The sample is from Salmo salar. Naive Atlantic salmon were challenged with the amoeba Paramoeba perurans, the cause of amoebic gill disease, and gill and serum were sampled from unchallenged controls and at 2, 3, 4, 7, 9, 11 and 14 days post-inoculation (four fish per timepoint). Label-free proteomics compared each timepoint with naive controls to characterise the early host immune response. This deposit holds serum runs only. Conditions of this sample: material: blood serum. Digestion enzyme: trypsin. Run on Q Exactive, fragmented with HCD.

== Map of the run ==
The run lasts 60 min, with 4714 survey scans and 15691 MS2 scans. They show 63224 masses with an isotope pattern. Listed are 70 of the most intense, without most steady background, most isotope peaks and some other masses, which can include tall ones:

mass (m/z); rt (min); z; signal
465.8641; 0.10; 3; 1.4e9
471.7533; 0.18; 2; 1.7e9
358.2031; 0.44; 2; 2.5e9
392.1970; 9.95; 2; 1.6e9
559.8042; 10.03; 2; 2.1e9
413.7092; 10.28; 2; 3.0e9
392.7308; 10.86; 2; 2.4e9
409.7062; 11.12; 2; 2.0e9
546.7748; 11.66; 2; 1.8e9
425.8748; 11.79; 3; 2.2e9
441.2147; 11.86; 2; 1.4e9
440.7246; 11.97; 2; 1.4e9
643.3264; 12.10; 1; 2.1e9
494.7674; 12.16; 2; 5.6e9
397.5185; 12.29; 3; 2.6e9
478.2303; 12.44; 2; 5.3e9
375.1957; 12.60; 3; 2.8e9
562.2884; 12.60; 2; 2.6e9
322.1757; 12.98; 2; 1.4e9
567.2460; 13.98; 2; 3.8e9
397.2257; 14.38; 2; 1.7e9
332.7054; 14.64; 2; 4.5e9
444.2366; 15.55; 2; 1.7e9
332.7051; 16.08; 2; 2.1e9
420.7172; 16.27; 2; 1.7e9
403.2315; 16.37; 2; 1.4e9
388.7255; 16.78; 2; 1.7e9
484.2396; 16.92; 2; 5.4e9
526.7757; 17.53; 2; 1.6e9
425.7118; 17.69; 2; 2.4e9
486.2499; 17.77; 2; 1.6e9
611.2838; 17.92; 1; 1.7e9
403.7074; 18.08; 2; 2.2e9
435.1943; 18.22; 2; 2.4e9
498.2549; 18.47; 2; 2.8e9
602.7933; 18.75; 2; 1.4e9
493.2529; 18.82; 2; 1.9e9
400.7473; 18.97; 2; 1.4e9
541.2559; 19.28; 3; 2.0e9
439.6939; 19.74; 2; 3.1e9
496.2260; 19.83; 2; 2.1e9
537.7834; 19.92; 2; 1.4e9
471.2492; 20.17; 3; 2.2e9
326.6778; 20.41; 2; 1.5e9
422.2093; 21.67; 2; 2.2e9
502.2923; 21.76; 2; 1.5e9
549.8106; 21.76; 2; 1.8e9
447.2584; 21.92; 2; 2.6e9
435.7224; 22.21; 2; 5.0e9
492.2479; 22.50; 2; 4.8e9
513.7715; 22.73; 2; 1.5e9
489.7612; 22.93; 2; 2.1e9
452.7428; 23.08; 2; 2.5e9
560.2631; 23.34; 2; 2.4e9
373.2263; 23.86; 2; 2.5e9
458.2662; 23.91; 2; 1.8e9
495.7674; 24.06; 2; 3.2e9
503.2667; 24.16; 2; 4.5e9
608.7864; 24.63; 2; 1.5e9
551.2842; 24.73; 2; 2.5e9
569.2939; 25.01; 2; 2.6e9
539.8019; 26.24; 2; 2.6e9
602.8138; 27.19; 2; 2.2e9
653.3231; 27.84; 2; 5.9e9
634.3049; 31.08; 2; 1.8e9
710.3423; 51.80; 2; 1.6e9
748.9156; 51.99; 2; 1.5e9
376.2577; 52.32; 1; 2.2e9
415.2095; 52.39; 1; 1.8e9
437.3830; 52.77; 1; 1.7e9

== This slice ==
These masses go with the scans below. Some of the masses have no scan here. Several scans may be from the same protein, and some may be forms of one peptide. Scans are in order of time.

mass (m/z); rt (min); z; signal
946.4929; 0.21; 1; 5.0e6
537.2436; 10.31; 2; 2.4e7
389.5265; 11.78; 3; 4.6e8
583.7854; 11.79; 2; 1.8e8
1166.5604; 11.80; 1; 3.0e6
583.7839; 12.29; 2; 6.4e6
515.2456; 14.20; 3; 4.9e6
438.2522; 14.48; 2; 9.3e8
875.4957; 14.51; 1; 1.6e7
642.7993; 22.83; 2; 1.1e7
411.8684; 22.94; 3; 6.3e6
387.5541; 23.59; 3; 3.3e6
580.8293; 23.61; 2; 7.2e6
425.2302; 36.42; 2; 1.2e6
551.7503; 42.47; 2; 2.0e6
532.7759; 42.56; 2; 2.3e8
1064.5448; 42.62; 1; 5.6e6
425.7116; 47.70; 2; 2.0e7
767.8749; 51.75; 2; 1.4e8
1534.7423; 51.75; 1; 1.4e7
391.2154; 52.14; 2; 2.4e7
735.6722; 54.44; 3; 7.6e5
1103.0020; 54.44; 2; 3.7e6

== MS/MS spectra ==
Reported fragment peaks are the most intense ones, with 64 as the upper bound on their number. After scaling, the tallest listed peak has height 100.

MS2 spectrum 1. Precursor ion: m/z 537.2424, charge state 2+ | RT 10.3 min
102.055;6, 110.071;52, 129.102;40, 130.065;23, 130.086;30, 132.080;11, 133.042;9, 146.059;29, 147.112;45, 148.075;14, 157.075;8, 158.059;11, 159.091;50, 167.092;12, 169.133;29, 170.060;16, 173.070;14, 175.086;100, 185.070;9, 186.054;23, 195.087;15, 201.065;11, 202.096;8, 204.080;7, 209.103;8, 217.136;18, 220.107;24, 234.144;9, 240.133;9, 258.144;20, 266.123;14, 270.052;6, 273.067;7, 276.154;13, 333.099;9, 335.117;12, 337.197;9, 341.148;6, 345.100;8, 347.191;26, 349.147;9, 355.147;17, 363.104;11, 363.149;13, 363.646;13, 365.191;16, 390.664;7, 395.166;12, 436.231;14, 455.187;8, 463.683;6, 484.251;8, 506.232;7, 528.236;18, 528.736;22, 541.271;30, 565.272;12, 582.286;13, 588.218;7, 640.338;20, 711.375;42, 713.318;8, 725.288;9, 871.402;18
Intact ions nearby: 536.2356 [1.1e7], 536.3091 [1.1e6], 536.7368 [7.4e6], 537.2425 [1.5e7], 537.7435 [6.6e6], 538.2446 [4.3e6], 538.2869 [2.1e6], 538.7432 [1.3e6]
Fragment matches: nothing assigned
Match: none found

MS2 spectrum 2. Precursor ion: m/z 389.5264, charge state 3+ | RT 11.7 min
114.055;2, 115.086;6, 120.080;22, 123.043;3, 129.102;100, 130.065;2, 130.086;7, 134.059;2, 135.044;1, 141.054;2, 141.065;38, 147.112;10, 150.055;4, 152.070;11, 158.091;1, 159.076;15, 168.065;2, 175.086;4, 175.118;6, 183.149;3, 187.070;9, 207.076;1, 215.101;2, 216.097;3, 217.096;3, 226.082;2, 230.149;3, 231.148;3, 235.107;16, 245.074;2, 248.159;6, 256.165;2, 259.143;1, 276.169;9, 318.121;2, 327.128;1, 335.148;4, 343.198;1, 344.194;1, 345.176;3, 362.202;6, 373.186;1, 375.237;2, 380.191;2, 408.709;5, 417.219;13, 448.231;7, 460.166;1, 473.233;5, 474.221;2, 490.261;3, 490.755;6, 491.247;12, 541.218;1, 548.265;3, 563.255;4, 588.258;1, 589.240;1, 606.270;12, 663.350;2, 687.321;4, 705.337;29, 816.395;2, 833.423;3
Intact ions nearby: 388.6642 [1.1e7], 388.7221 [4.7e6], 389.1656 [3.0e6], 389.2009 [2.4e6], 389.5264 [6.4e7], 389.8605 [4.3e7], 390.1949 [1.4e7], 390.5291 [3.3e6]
Fragment matches: immonium F (120.080) | y1-H2O (129.102) | y1-NH3 (130.086) | y1 (147.112) | a2 (159.076) | b2 (187.070) | VD internal (215.101) | NT internal (216.097) | y2-H2O (230.149) | DE internal (245.074) | y2 (248.159) | FK internal (276.169) | KVD internal (343.198) | y3-H2O (344.194) | y3-NH3 (345.176) | y3 (362.202) | FKV internal (375.237) | y7-NH3++ (408.709) | y7++ (417.219) | DENT internal (460.166) | y4-H2O (473.233) | y4-NH3 (474.221) | DFKV internal (490.261) | y8++ (490.755) | y4 (491.247) | y9++ (548.265) | y5-H2O (588.258) | y5-NH3 (589.240) | y5 (606.270) | y6-H2O (687.321) | y6 (705.337) | y7 (833.423)
Match: ADFKVDENTK (confident, 99%)

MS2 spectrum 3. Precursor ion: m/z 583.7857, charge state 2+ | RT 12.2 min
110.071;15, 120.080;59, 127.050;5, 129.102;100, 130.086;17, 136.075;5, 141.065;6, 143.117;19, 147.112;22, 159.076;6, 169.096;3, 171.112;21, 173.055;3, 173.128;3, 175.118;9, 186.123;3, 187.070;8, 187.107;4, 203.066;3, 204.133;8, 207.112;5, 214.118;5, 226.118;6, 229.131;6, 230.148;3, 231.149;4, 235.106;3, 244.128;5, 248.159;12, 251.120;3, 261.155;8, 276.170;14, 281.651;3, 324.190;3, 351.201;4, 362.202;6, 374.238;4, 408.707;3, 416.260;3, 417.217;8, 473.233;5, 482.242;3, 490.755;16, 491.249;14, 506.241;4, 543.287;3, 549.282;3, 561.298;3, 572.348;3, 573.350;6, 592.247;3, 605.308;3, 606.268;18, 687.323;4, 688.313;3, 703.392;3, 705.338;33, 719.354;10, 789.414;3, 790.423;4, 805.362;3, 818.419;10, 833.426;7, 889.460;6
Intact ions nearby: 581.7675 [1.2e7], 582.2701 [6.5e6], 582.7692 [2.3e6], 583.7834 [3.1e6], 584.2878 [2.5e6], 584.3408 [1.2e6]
Same neutral mass as scan 2, in a different charge state. The peaks in common include that scan's y2, y3, y4, y5, y6, y7, y7++ and y8++.
Fragment matches: immonium F (120.080) | y1-H2O (129.102) | y1-NH3 (130.086) | y1 (147.112) | a2 (159.076) | b2 (187.070) | y2-H2O (230.148) | y2 (248.159) | FK internal (276.170) | y3 (362.202) | y7-NH3++ (408.707) | y7++ (417.217) | y4-H2O (473.233) | y8-NH3++ (482.242) | y8++ (490.755) | y4 (491.249) | b5-H2O (543.287) | b5 (561.298) | y5 (606.268) | y6-H2O (687.323) | y6-NH3 (688.313) | y6 (705.338) | b7 (805.362) | y7 (833.426)
Match: ADFKVDENTK (confident, 99%)

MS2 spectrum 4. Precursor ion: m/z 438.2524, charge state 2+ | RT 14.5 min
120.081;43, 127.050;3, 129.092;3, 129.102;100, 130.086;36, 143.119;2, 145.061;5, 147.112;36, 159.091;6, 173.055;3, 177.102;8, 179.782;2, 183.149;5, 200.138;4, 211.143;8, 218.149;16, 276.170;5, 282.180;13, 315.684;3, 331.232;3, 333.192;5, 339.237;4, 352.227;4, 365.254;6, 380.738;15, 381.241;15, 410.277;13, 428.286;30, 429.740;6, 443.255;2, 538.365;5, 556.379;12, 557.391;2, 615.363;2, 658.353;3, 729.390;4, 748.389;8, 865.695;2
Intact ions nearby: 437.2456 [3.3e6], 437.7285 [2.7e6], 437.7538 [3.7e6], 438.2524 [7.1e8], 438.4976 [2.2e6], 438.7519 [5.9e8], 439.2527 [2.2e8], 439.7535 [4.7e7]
Fragment matches: immonium F (120.081) | y1-H2O (129.102) | y1-NH3 (130.086) | a2 (145.061) | y1 (147.112) | b2 (173.055) | PL-CO internal (183.149) | y2-H2O (200.138) | PL internal (211.143) | y2 (218.149) | FK internal (276.170) | PLA internal (282.180) | y3 (331.232) | GFK internal (333.192) | KPL internal (339.237) | y6++ (352.227) | y7++ (380.738) | y4-H2O (410.277) | y4 (428.286) | precursor-NH3++ (429.740) | y5 (556.379) | b6 (658.353) | b7 (729.390)
Match: DGFKPLAK (confident, 99%)

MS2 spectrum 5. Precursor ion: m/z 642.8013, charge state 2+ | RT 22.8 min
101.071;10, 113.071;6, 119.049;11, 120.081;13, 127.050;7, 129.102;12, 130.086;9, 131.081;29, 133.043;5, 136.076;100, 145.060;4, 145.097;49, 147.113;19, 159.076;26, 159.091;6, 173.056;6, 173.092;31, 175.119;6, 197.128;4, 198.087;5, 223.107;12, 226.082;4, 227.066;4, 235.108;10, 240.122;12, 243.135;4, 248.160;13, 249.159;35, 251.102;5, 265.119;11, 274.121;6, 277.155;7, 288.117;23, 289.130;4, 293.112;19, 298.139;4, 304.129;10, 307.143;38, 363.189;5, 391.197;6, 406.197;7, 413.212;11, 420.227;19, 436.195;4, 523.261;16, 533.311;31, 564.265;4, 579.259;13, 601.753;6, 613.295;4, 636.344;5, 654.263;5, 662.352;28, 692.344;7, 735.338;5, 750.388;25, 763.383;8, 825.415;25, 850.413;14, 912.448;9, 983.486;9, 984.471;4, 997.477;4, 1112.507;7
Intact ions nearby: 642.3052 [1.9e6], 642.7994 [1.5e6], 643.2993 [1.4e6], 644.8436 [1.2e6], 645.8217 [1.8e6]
Fragment matches: immonium F (120.081) | y1-H2O (129.102) | y1-NH3 (130.086) | a2 (145.097) | y1 (147.113) | b2 (173.092) | y2 (248.160) | b3 (288.117) | y3 (363.189) | y5 (579.259) | y6 (692.344) | y7 (763.383) | y8 (850.413) | y9 (997.477) | y10 (1112.507)
Match: TADFSAISEDTK (confident, 99%)

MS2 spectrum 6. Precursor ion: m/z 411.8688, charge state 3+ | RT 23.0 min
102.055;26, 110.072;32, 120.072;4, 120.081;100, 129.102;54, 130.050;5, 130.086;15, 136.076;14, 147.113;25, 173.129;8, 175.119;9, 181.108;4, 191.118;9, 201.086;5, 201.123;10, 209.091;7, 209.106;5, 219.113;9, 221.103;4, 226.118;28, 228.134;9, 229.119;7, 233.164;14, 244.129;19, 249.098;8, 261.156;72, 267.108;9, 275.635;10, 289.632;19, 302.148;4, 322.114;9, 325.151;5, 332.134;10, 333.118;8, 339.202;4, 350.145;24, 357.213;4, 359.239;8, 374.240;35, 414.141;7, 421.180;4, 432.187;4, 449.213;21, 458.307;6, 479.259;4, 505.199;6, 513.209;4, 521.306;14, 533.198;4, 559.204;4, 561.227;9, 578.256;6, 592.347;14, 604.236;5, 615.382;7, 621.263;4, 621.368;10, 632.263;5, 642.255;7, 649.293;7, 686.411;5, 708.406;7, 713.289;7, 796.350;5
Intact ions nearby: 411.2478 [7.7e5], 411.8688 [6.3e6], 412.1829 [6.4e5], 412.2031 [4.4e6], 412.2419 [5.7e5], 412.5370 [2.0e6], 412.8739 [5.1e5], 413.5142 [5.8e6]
Fragment matches: immonium E (102.055) | immonium H (110.072) | immonium F (120.081) | y1-H2O (129.102) | y1-NH3 (130.086) | y1 (147.113) | AF-CO internal (191.118) | EA internal (201.086) | VE-CO internal (201.123) | AF internal (219.113) | IN internal (228.134) | VE internal (229.119) | y2-NH3 (244.129) | EH-H2O internal (249.098) | y2 (261.156) | EH internal (267.108) | b3-CH4SO (350.145) | y3-NH3 (357.213) | y3 (374.240) | b3 (414.141) | b4-CH4SO (449.213) | y8++ (479.259) | b4 (513.209) | y4 (521.306) | b5-CH4SO (578.256) | y5 (592.347) | b5 (642.255) | b6-CH4SO (649.293) | b6 (713.289)
Match: M(+15.99)EHVEAFINK (confident, 99%)

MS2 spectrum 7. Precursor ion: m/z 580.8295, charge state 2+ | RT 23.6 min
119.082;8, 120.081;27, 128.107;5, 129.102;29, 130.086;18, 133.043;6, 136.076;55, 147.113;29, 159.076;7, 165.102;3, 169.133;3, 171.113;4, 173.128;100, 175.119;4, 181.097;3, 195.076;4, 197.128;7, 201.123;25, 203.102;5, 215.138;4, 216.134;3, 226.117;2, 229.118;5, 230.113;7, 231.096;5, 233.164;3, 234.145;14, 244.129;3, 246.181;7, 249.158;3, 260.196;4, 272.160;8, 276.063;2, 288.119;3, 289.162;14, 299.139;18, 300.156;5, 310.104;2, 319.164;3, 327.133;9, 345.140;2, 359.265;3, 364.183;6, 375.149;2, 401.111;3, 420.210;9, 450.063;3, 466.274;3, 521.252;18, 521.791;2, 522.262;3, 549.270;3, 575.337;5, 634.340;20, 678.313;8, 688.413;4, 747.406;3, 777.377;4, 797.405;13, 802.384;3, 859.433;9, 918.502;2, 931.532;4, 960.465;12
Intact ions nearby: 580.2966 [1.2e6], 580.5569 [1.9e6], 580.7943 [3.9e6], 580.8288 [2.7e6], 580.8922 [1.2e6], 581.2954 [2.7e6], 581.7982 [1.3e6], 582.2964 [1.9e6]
Fragment matches: y1-H2O (129.102) | y1-NH3 (130.086) | y1 (147.113) | b2 (230.113) | y2 (246.181) | b3-H2O (327.133) | b3 (345.140) | y3 (359.265) | y8++ (466.274) | y9-NH3++ (521.791) | y5 (575.337) | y6 (688.413) | b7 (802.384) | y8 (931.532)
Match: TQDKITDIVK (confident, 99%)
Apparently also in the isolation window: SIYYITGESK/2 at m/z 580.79, with b2 (201.123) | y2 (234.145) | b3 (364.183) | y4 (420.210) | y5 (521.252) | y6 (634.340) | y7 (797.405) | y8 (960.465)

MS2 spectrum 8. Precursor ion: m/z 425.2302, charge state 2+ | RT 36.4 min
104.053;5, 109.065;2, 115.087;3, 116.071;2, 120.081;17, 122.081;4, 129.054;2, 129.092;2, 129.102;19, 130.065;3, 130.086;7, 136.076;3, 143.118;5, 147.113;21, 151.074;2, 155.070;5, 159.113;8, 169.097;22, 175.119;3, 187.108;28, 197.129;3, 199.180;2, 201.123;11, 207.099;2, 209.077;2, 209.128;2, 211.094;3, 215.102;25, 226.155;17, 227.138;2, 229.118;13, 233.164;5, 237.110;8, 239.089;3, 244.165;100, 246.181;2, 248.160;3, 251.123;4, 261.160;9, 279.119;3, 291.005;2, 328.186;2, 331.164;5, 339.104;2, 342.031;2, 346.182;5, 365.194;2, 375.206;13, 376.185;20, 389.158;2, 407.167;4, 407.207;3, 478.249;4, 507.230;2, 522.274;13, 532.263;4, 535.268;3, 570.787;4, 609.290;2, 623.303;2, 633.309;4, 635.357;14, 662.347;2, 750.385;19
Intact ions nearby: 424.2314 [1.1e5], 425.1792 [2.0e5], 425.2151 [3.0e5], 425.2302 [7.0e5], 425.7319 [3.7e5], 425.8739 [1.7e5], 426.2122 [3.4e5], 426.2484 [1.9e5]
Fragment matches: immonium M (104.053) | immonium F (120.081) | y1-H2O (129.102) | y1-NH3 (130.086) | y1 (147.113) | a2 (187.108) | DI-CO internal (201.123) | b2 (215.102) | y2-H2O (226.155) | y2-NH3 (227.138) | DI internal (229.118) | IF-CO internal (233.164) | y2 (244.165) | IF internal (261.160) | b3 (328.186) | y3 (375.206) | DIF internal (376.185) | DIFM internal (507.230) | y4 (522.274) | y5 (635.357) | y6 (750.385)
Match: VDIFMPK (confident, 99%)

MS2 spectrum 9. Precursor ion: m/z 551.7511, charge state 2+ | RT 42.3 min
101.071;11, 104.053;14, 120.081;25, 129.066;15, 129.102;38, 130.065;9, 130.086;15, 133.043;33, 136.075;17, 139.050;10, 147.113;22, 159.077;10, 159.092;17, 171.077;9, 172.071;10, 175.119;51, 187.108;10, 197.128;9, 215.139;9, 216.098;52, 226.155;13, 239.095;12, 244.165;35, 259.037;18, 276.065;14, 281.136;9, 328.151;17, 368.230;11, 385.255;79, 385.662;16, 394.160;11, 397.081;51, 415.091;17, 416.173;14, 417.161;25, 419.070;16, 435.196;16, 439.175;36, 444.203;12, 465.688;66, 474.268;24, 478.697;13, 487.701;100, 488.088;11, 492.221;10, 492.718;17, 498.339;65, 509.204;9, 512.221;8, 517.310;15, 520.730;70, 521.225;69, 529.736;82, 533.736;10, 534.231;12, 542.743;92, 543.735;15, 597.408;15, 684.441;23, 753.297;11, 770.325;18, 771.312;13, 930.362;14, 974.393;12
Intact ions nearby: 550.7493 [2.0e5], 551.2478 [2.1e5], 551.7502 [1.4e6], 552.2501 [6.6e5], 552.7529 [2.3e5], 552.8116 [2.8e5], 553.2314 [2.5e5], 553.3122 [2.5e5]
Fragment matches: immonium M (104.053) | immonium F (120.081) | y1-H2O (129.102) | y1-NH3 (130.086) | y1 (147.113) | b2 (216.098) | y2-H2O (226.155) | y2 (244.165) | y6-H2O++ (385.662) | y7-H2O++ (435.196) | y7++ (444.203) | y8-H2O++ (492.221) | y8-NH3++ (492.718) | precursor-H2O++ (542.743) | y6-H2O (770.325) | y6-NH3 (771.312)
Match: TNVDIFMPK + a calcium ion in place of two protons (+37.947 Da) (site open) (unlikely, 25%); else something else (likely, 75%)

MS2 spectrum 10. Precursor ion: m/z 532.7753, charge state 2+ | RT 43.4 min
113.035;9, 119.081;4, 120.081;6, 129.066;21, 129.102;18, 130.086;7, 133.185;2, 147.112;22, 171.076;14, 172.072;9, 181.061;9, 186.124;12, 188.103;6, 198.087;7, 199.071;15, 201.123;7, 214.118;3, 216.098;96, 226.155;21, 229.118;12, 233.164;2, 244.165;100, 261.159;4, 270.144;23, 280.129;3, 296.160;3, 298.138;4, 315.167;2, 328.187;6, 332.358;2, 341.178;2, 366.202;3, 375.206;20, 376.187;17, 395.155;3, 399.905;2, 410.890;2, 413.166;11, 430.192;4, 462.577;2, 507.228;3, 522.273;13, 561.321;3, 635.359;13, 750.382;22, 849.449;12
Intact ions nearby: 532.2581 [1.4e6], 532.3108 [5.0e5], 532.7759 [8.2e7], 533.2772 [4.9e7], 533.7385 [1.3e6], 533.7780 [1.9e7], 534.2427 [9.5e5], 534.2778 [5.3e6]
Compared with scan 8, this peptide measures about 215.09 Da heavier. The peaks in common include scan 8's y1, y2, y3, y4, y5 and y6. Shifted by that mass: scan 8's b2 to 430.192 (b4 here).
Fragment matches: immonium F (120.081) | y1-H2O (129.102) | y1-NH3 (130.086) | y1 (147.112) | NV-CO internal (186.124) | a2 (188.103) | b2-H2O (198.087) | b2-NH3 (199.071) | DI-CO internal (201.123) | NV internal (214.118) | b2 (216.098) | y2-H2O (226.155) | DI internal (229.118) | IF-CO internal (233.164) | y2 (244.165) | IF internal (261.159) | b3-NH3 (298.138) | b3 (315.167) | VDI internal (328.187) | y3 (375.206) | DIF internal (376.187) | b4-NH3 (413.166) | b4 (430.192) | DIFM internal (507.228) | y4 (522.273) | y5 (635.359) | y6 (750.382) | y7 (849.449)
Match: TNVDIFMPK (confident, 99%)

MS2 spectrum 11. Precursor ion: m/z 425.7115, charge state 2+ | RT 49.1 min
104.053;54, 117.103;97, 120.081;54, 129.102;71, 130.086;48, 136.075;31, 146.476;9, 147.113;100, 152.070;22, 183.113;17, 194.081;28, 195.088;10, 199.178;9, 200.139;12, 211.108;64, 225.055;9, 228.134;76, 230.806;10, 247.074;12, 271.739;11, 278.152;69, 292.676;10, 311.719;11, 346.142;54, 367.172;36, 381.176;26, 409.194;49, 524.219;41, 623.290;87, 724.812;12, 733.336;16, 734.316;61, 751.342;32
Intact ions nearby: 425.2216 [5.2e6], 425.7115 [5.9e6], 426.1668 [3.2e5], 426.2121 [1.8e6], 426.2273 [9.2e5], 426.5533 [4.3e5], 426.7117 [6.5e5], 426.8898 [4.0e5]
Fragment matches: immonium M (104.053) | y1-H2O (129.102) | y1-NH3 (130.086) | y1 (147.113) | a2 (200.139) | b2-NH3 (211.108) | b2 (228.134) | DM internal (247.074) | y2 (278.152) | VDM internal (346.142) | y6-H2O++ (367.172) | y3 (409.194) | y4 (524.219) | y5 (623.290) | y6-H2O (733.336) | y6-NH3 (734.316) | y6 (751.342)
Match: VQVDMMK (confident, 99%)

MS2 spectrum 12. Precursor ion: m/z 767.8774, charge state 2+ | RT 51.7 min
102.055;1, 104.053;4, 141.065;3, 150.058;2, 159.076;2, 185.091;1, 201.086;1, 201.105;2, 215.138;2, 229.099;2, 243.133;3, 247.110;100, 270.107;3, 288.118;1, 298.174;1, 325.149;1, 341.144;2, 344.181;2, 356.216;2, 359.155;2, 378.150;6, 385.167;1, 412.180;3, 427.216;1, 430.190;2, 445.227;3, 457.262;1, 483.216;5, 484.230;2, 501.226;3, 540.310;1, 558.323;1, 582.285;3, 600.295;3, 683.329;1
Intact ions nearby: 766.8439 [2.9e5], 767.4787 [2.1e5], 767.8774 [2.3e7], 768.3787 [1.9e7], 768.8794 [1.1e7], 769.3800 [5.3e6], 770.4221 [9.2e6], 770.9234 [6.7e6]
Fragment matches: immonium E (102.055) | immonium M (104.053) | b2-H2O (141.065) | y1 (150.058) | b2 (159.076) | EA internal (201.086) | TI internal (215.138) | y2-H2O (229.099) | IE internal (243.133) | y2 (247.110) | b3-H2O (270.107) | b3 (288.118) | b4-H2O (341.144) | TIE internal (344.181) | IEI internal (356.216) | b4 (359.155) | y3 (378.150) | b5-H2O (412.180) | b5 (430.190) | TTIE internal (445.227) | TIEI internal (457.262) | b6-H2O (483.216) | b6 (501.226) | b7-H2O (582.285) | b7 (600.295) | b8-H2O (683.329)
Match: GTEAAAVTTIEIMPM (confident, 99%)

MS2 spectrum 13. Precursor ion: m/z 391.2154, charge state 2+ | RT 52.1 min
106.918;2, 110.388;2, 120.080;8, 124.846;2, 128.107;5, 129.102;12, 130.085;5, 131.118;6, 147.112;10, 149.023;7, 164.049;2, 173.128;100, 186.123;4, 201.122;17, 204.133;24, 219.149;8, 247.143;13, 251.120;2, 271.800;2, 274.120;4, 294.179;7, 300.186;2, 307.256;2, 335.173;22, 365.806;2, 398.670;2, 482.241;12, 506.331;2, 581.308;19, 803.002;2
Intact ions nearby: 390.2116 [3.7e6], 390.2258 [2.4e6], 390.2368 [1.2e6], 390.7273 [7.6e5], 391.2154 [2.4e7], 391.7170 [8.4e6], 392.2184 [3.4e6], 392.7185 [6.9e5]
Fragment matches: immonium F (120.080) | y1-H2O (129.102) | y1-NH3 (130.085) | y1 (147.112) | a2 (173.128) | y2-H2O (186.123) | b2 (201.122) | y2 (204.133) | VF-CO internal (219.149) | VF internal (247.143) | b3 (300.186) | y3 (335.173) | y4 (482.241) | y5 (581.308)
Match: SIVFMGK (confident, 99%)

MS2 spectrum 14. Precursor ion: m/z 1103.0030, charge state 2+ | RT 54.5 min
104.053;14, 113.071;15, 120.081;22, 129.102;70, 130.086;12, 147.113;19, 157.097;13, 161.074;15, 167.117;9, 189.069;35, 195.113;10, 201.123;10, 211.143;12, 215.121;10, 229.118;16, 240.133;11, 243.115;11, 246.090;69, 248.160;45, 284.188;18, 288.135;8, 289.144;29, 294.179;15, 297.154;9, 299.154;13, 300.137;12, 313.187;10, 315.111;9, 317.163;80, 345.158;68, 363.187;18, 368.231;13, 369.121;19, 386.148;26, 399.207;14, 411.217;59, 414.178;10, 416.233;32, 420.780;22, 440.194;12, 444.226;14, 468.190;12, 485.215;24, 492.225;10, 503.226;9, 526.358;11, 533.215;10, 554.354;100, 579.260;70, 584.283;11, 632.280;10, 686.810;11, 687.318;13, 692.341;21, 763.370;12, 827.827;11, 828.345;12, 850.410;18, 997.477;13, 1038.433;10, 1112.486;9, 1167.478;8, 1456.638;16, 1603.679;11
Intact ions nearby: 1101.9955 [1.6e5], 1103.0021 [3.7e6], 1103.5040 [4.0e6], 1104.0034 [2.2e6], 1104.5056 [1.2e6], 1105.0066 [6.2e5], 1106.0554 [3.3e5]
Against scan 5, this peptide measures about 920.40 Da heavier. Shared peaks include scan 5's y1, y2, y3, y5, y6, y7, y8 and y9.
Fragment matches: immonium M (104.053) | immonium F (120.081) | y1-H2O (129.102) | y1-NH3 (130.086) | y1 (147.113) | a2 (161.074) | b2 (189.069) | b3 (246.090) | y2 (248.160) | MGV internal (288.135) | a4 (317.163) | b4 (345.158) | y3 (363.187) | a5 (416.233) | b5 (444.226) | y4 (492.225) | y5 (579.260) | b7-H2O (584.283) | y6 (692.341) | y7 (763.370) | y8 (850.410) | y9 (997.477) | y14 (1456.638)
Match: GMGVVSAFGDTADFSAISEDTK (confident, 99%)

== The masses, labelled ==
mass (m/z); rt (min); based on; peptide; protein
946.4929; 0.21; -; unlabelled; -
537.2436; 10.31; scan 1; unlabelled; -
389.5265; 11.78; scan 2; ADFKVDENTK; Alpha-1-antitrypsin homolog (A0A1S3SAE4)
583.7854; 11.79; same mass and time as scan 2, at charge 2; ADFKVDENTK; Alpha-1-antitrypsin homolog (A0A1S3SAE4)
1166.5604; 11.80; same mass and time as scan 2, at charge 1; ADFKVDENTK; Alpha-1-antitrypsin homolog (A0A1S3SAE4)
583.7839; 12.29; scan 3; ADFKVDENTK; Alpha-1-antitrypsin homolog (A0A1S3SAE4)
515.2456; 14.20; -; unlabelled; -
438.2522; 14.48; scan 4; DGFKPLAK; Alpha-1-antitrypsin homolog (A0A1S3SAE4)
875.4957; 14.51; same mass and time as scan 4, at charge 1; DGFKPLAK; Alpha-1-antitrypsin homolog (A0A1S3SAE4)
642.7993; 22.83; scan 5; TADFSAISEDTK; Alpha-1-antitrypsin homolog (A0A1S3SAE4)
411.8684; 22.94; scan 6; M(+15.99)EHVEAFINK; Alpha-1-antitrypsin homolog (A0A1S3SAE4)
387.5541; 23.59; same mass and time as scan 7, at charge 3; TQDKITDIVK; Alpha-1-antitrypsin homolog (A0A1S3SAE4)
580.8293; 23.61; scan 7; TQDKITDIVK; Alpha-1-antitrypsin homolog (A0A1S3SAE4)
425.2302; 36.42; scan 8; VDIFMPK; Alpha-1-antitrypsin homolog (A0A1S3SAE4)
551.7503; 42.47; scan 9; TNVDIFMPK plus a calcium ion in place of two protons (+37.947 Da), site not determined (only a guess); Alpha-1-antitrypsin homolog (A0A1S3SAE4), if the peptide is right
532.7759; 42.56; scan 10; TNVDIFMPK; Alpha-1-antitrypsin homolog (A0A1S3SAE4)
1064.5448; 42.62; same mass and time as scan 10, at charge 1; TNVDIFMPK; Alpha-1-antitrypsin homolog (A0A1S3SAE4)
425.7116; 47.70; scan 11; VQVDMMK; Alpha-1-antitrypsin homolog (A0A1S3SAE4)
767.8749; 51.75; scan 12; GTEAAAVTTIEIMPM; Alpha-1-antitrypsin homolog (A0A1S3SAE4)
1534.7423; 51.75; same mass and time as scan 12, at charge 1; GTEAAAVTTIEIMPM; Alpha-1-antitrypsin homolog (A0A1S3SAE4)
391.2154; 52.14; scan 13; SIVFMGK; Alpha-1-antitrypsin homolog (A0A1S3SAE4)
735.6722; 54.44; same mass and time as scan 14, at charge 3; GMGVVSAFGDTADFSAISEDTK; Alpha-1-antitrypsin homolog (A0A1S3SAE4)
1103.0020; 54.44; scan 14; GMGVVSAFGDTADFSAISEDTK; Alpha-1-antitrypsin homolog (A0A1S3SAE4)

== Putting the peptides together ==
- Scans 2, 3, 4, 5, 6, 7, 8, 10, 11, 12, 13 and 14: 11 peptides of Alpha-1-antitrypsin homolog (LOC106608112, A0A1S3SAE4). These scans cover residues 154-161, 197-206, 238-254, 292-301, 314-322, 337-358, 376-390 and 413-419 of its 426 residues. Scan 9 may belong here too.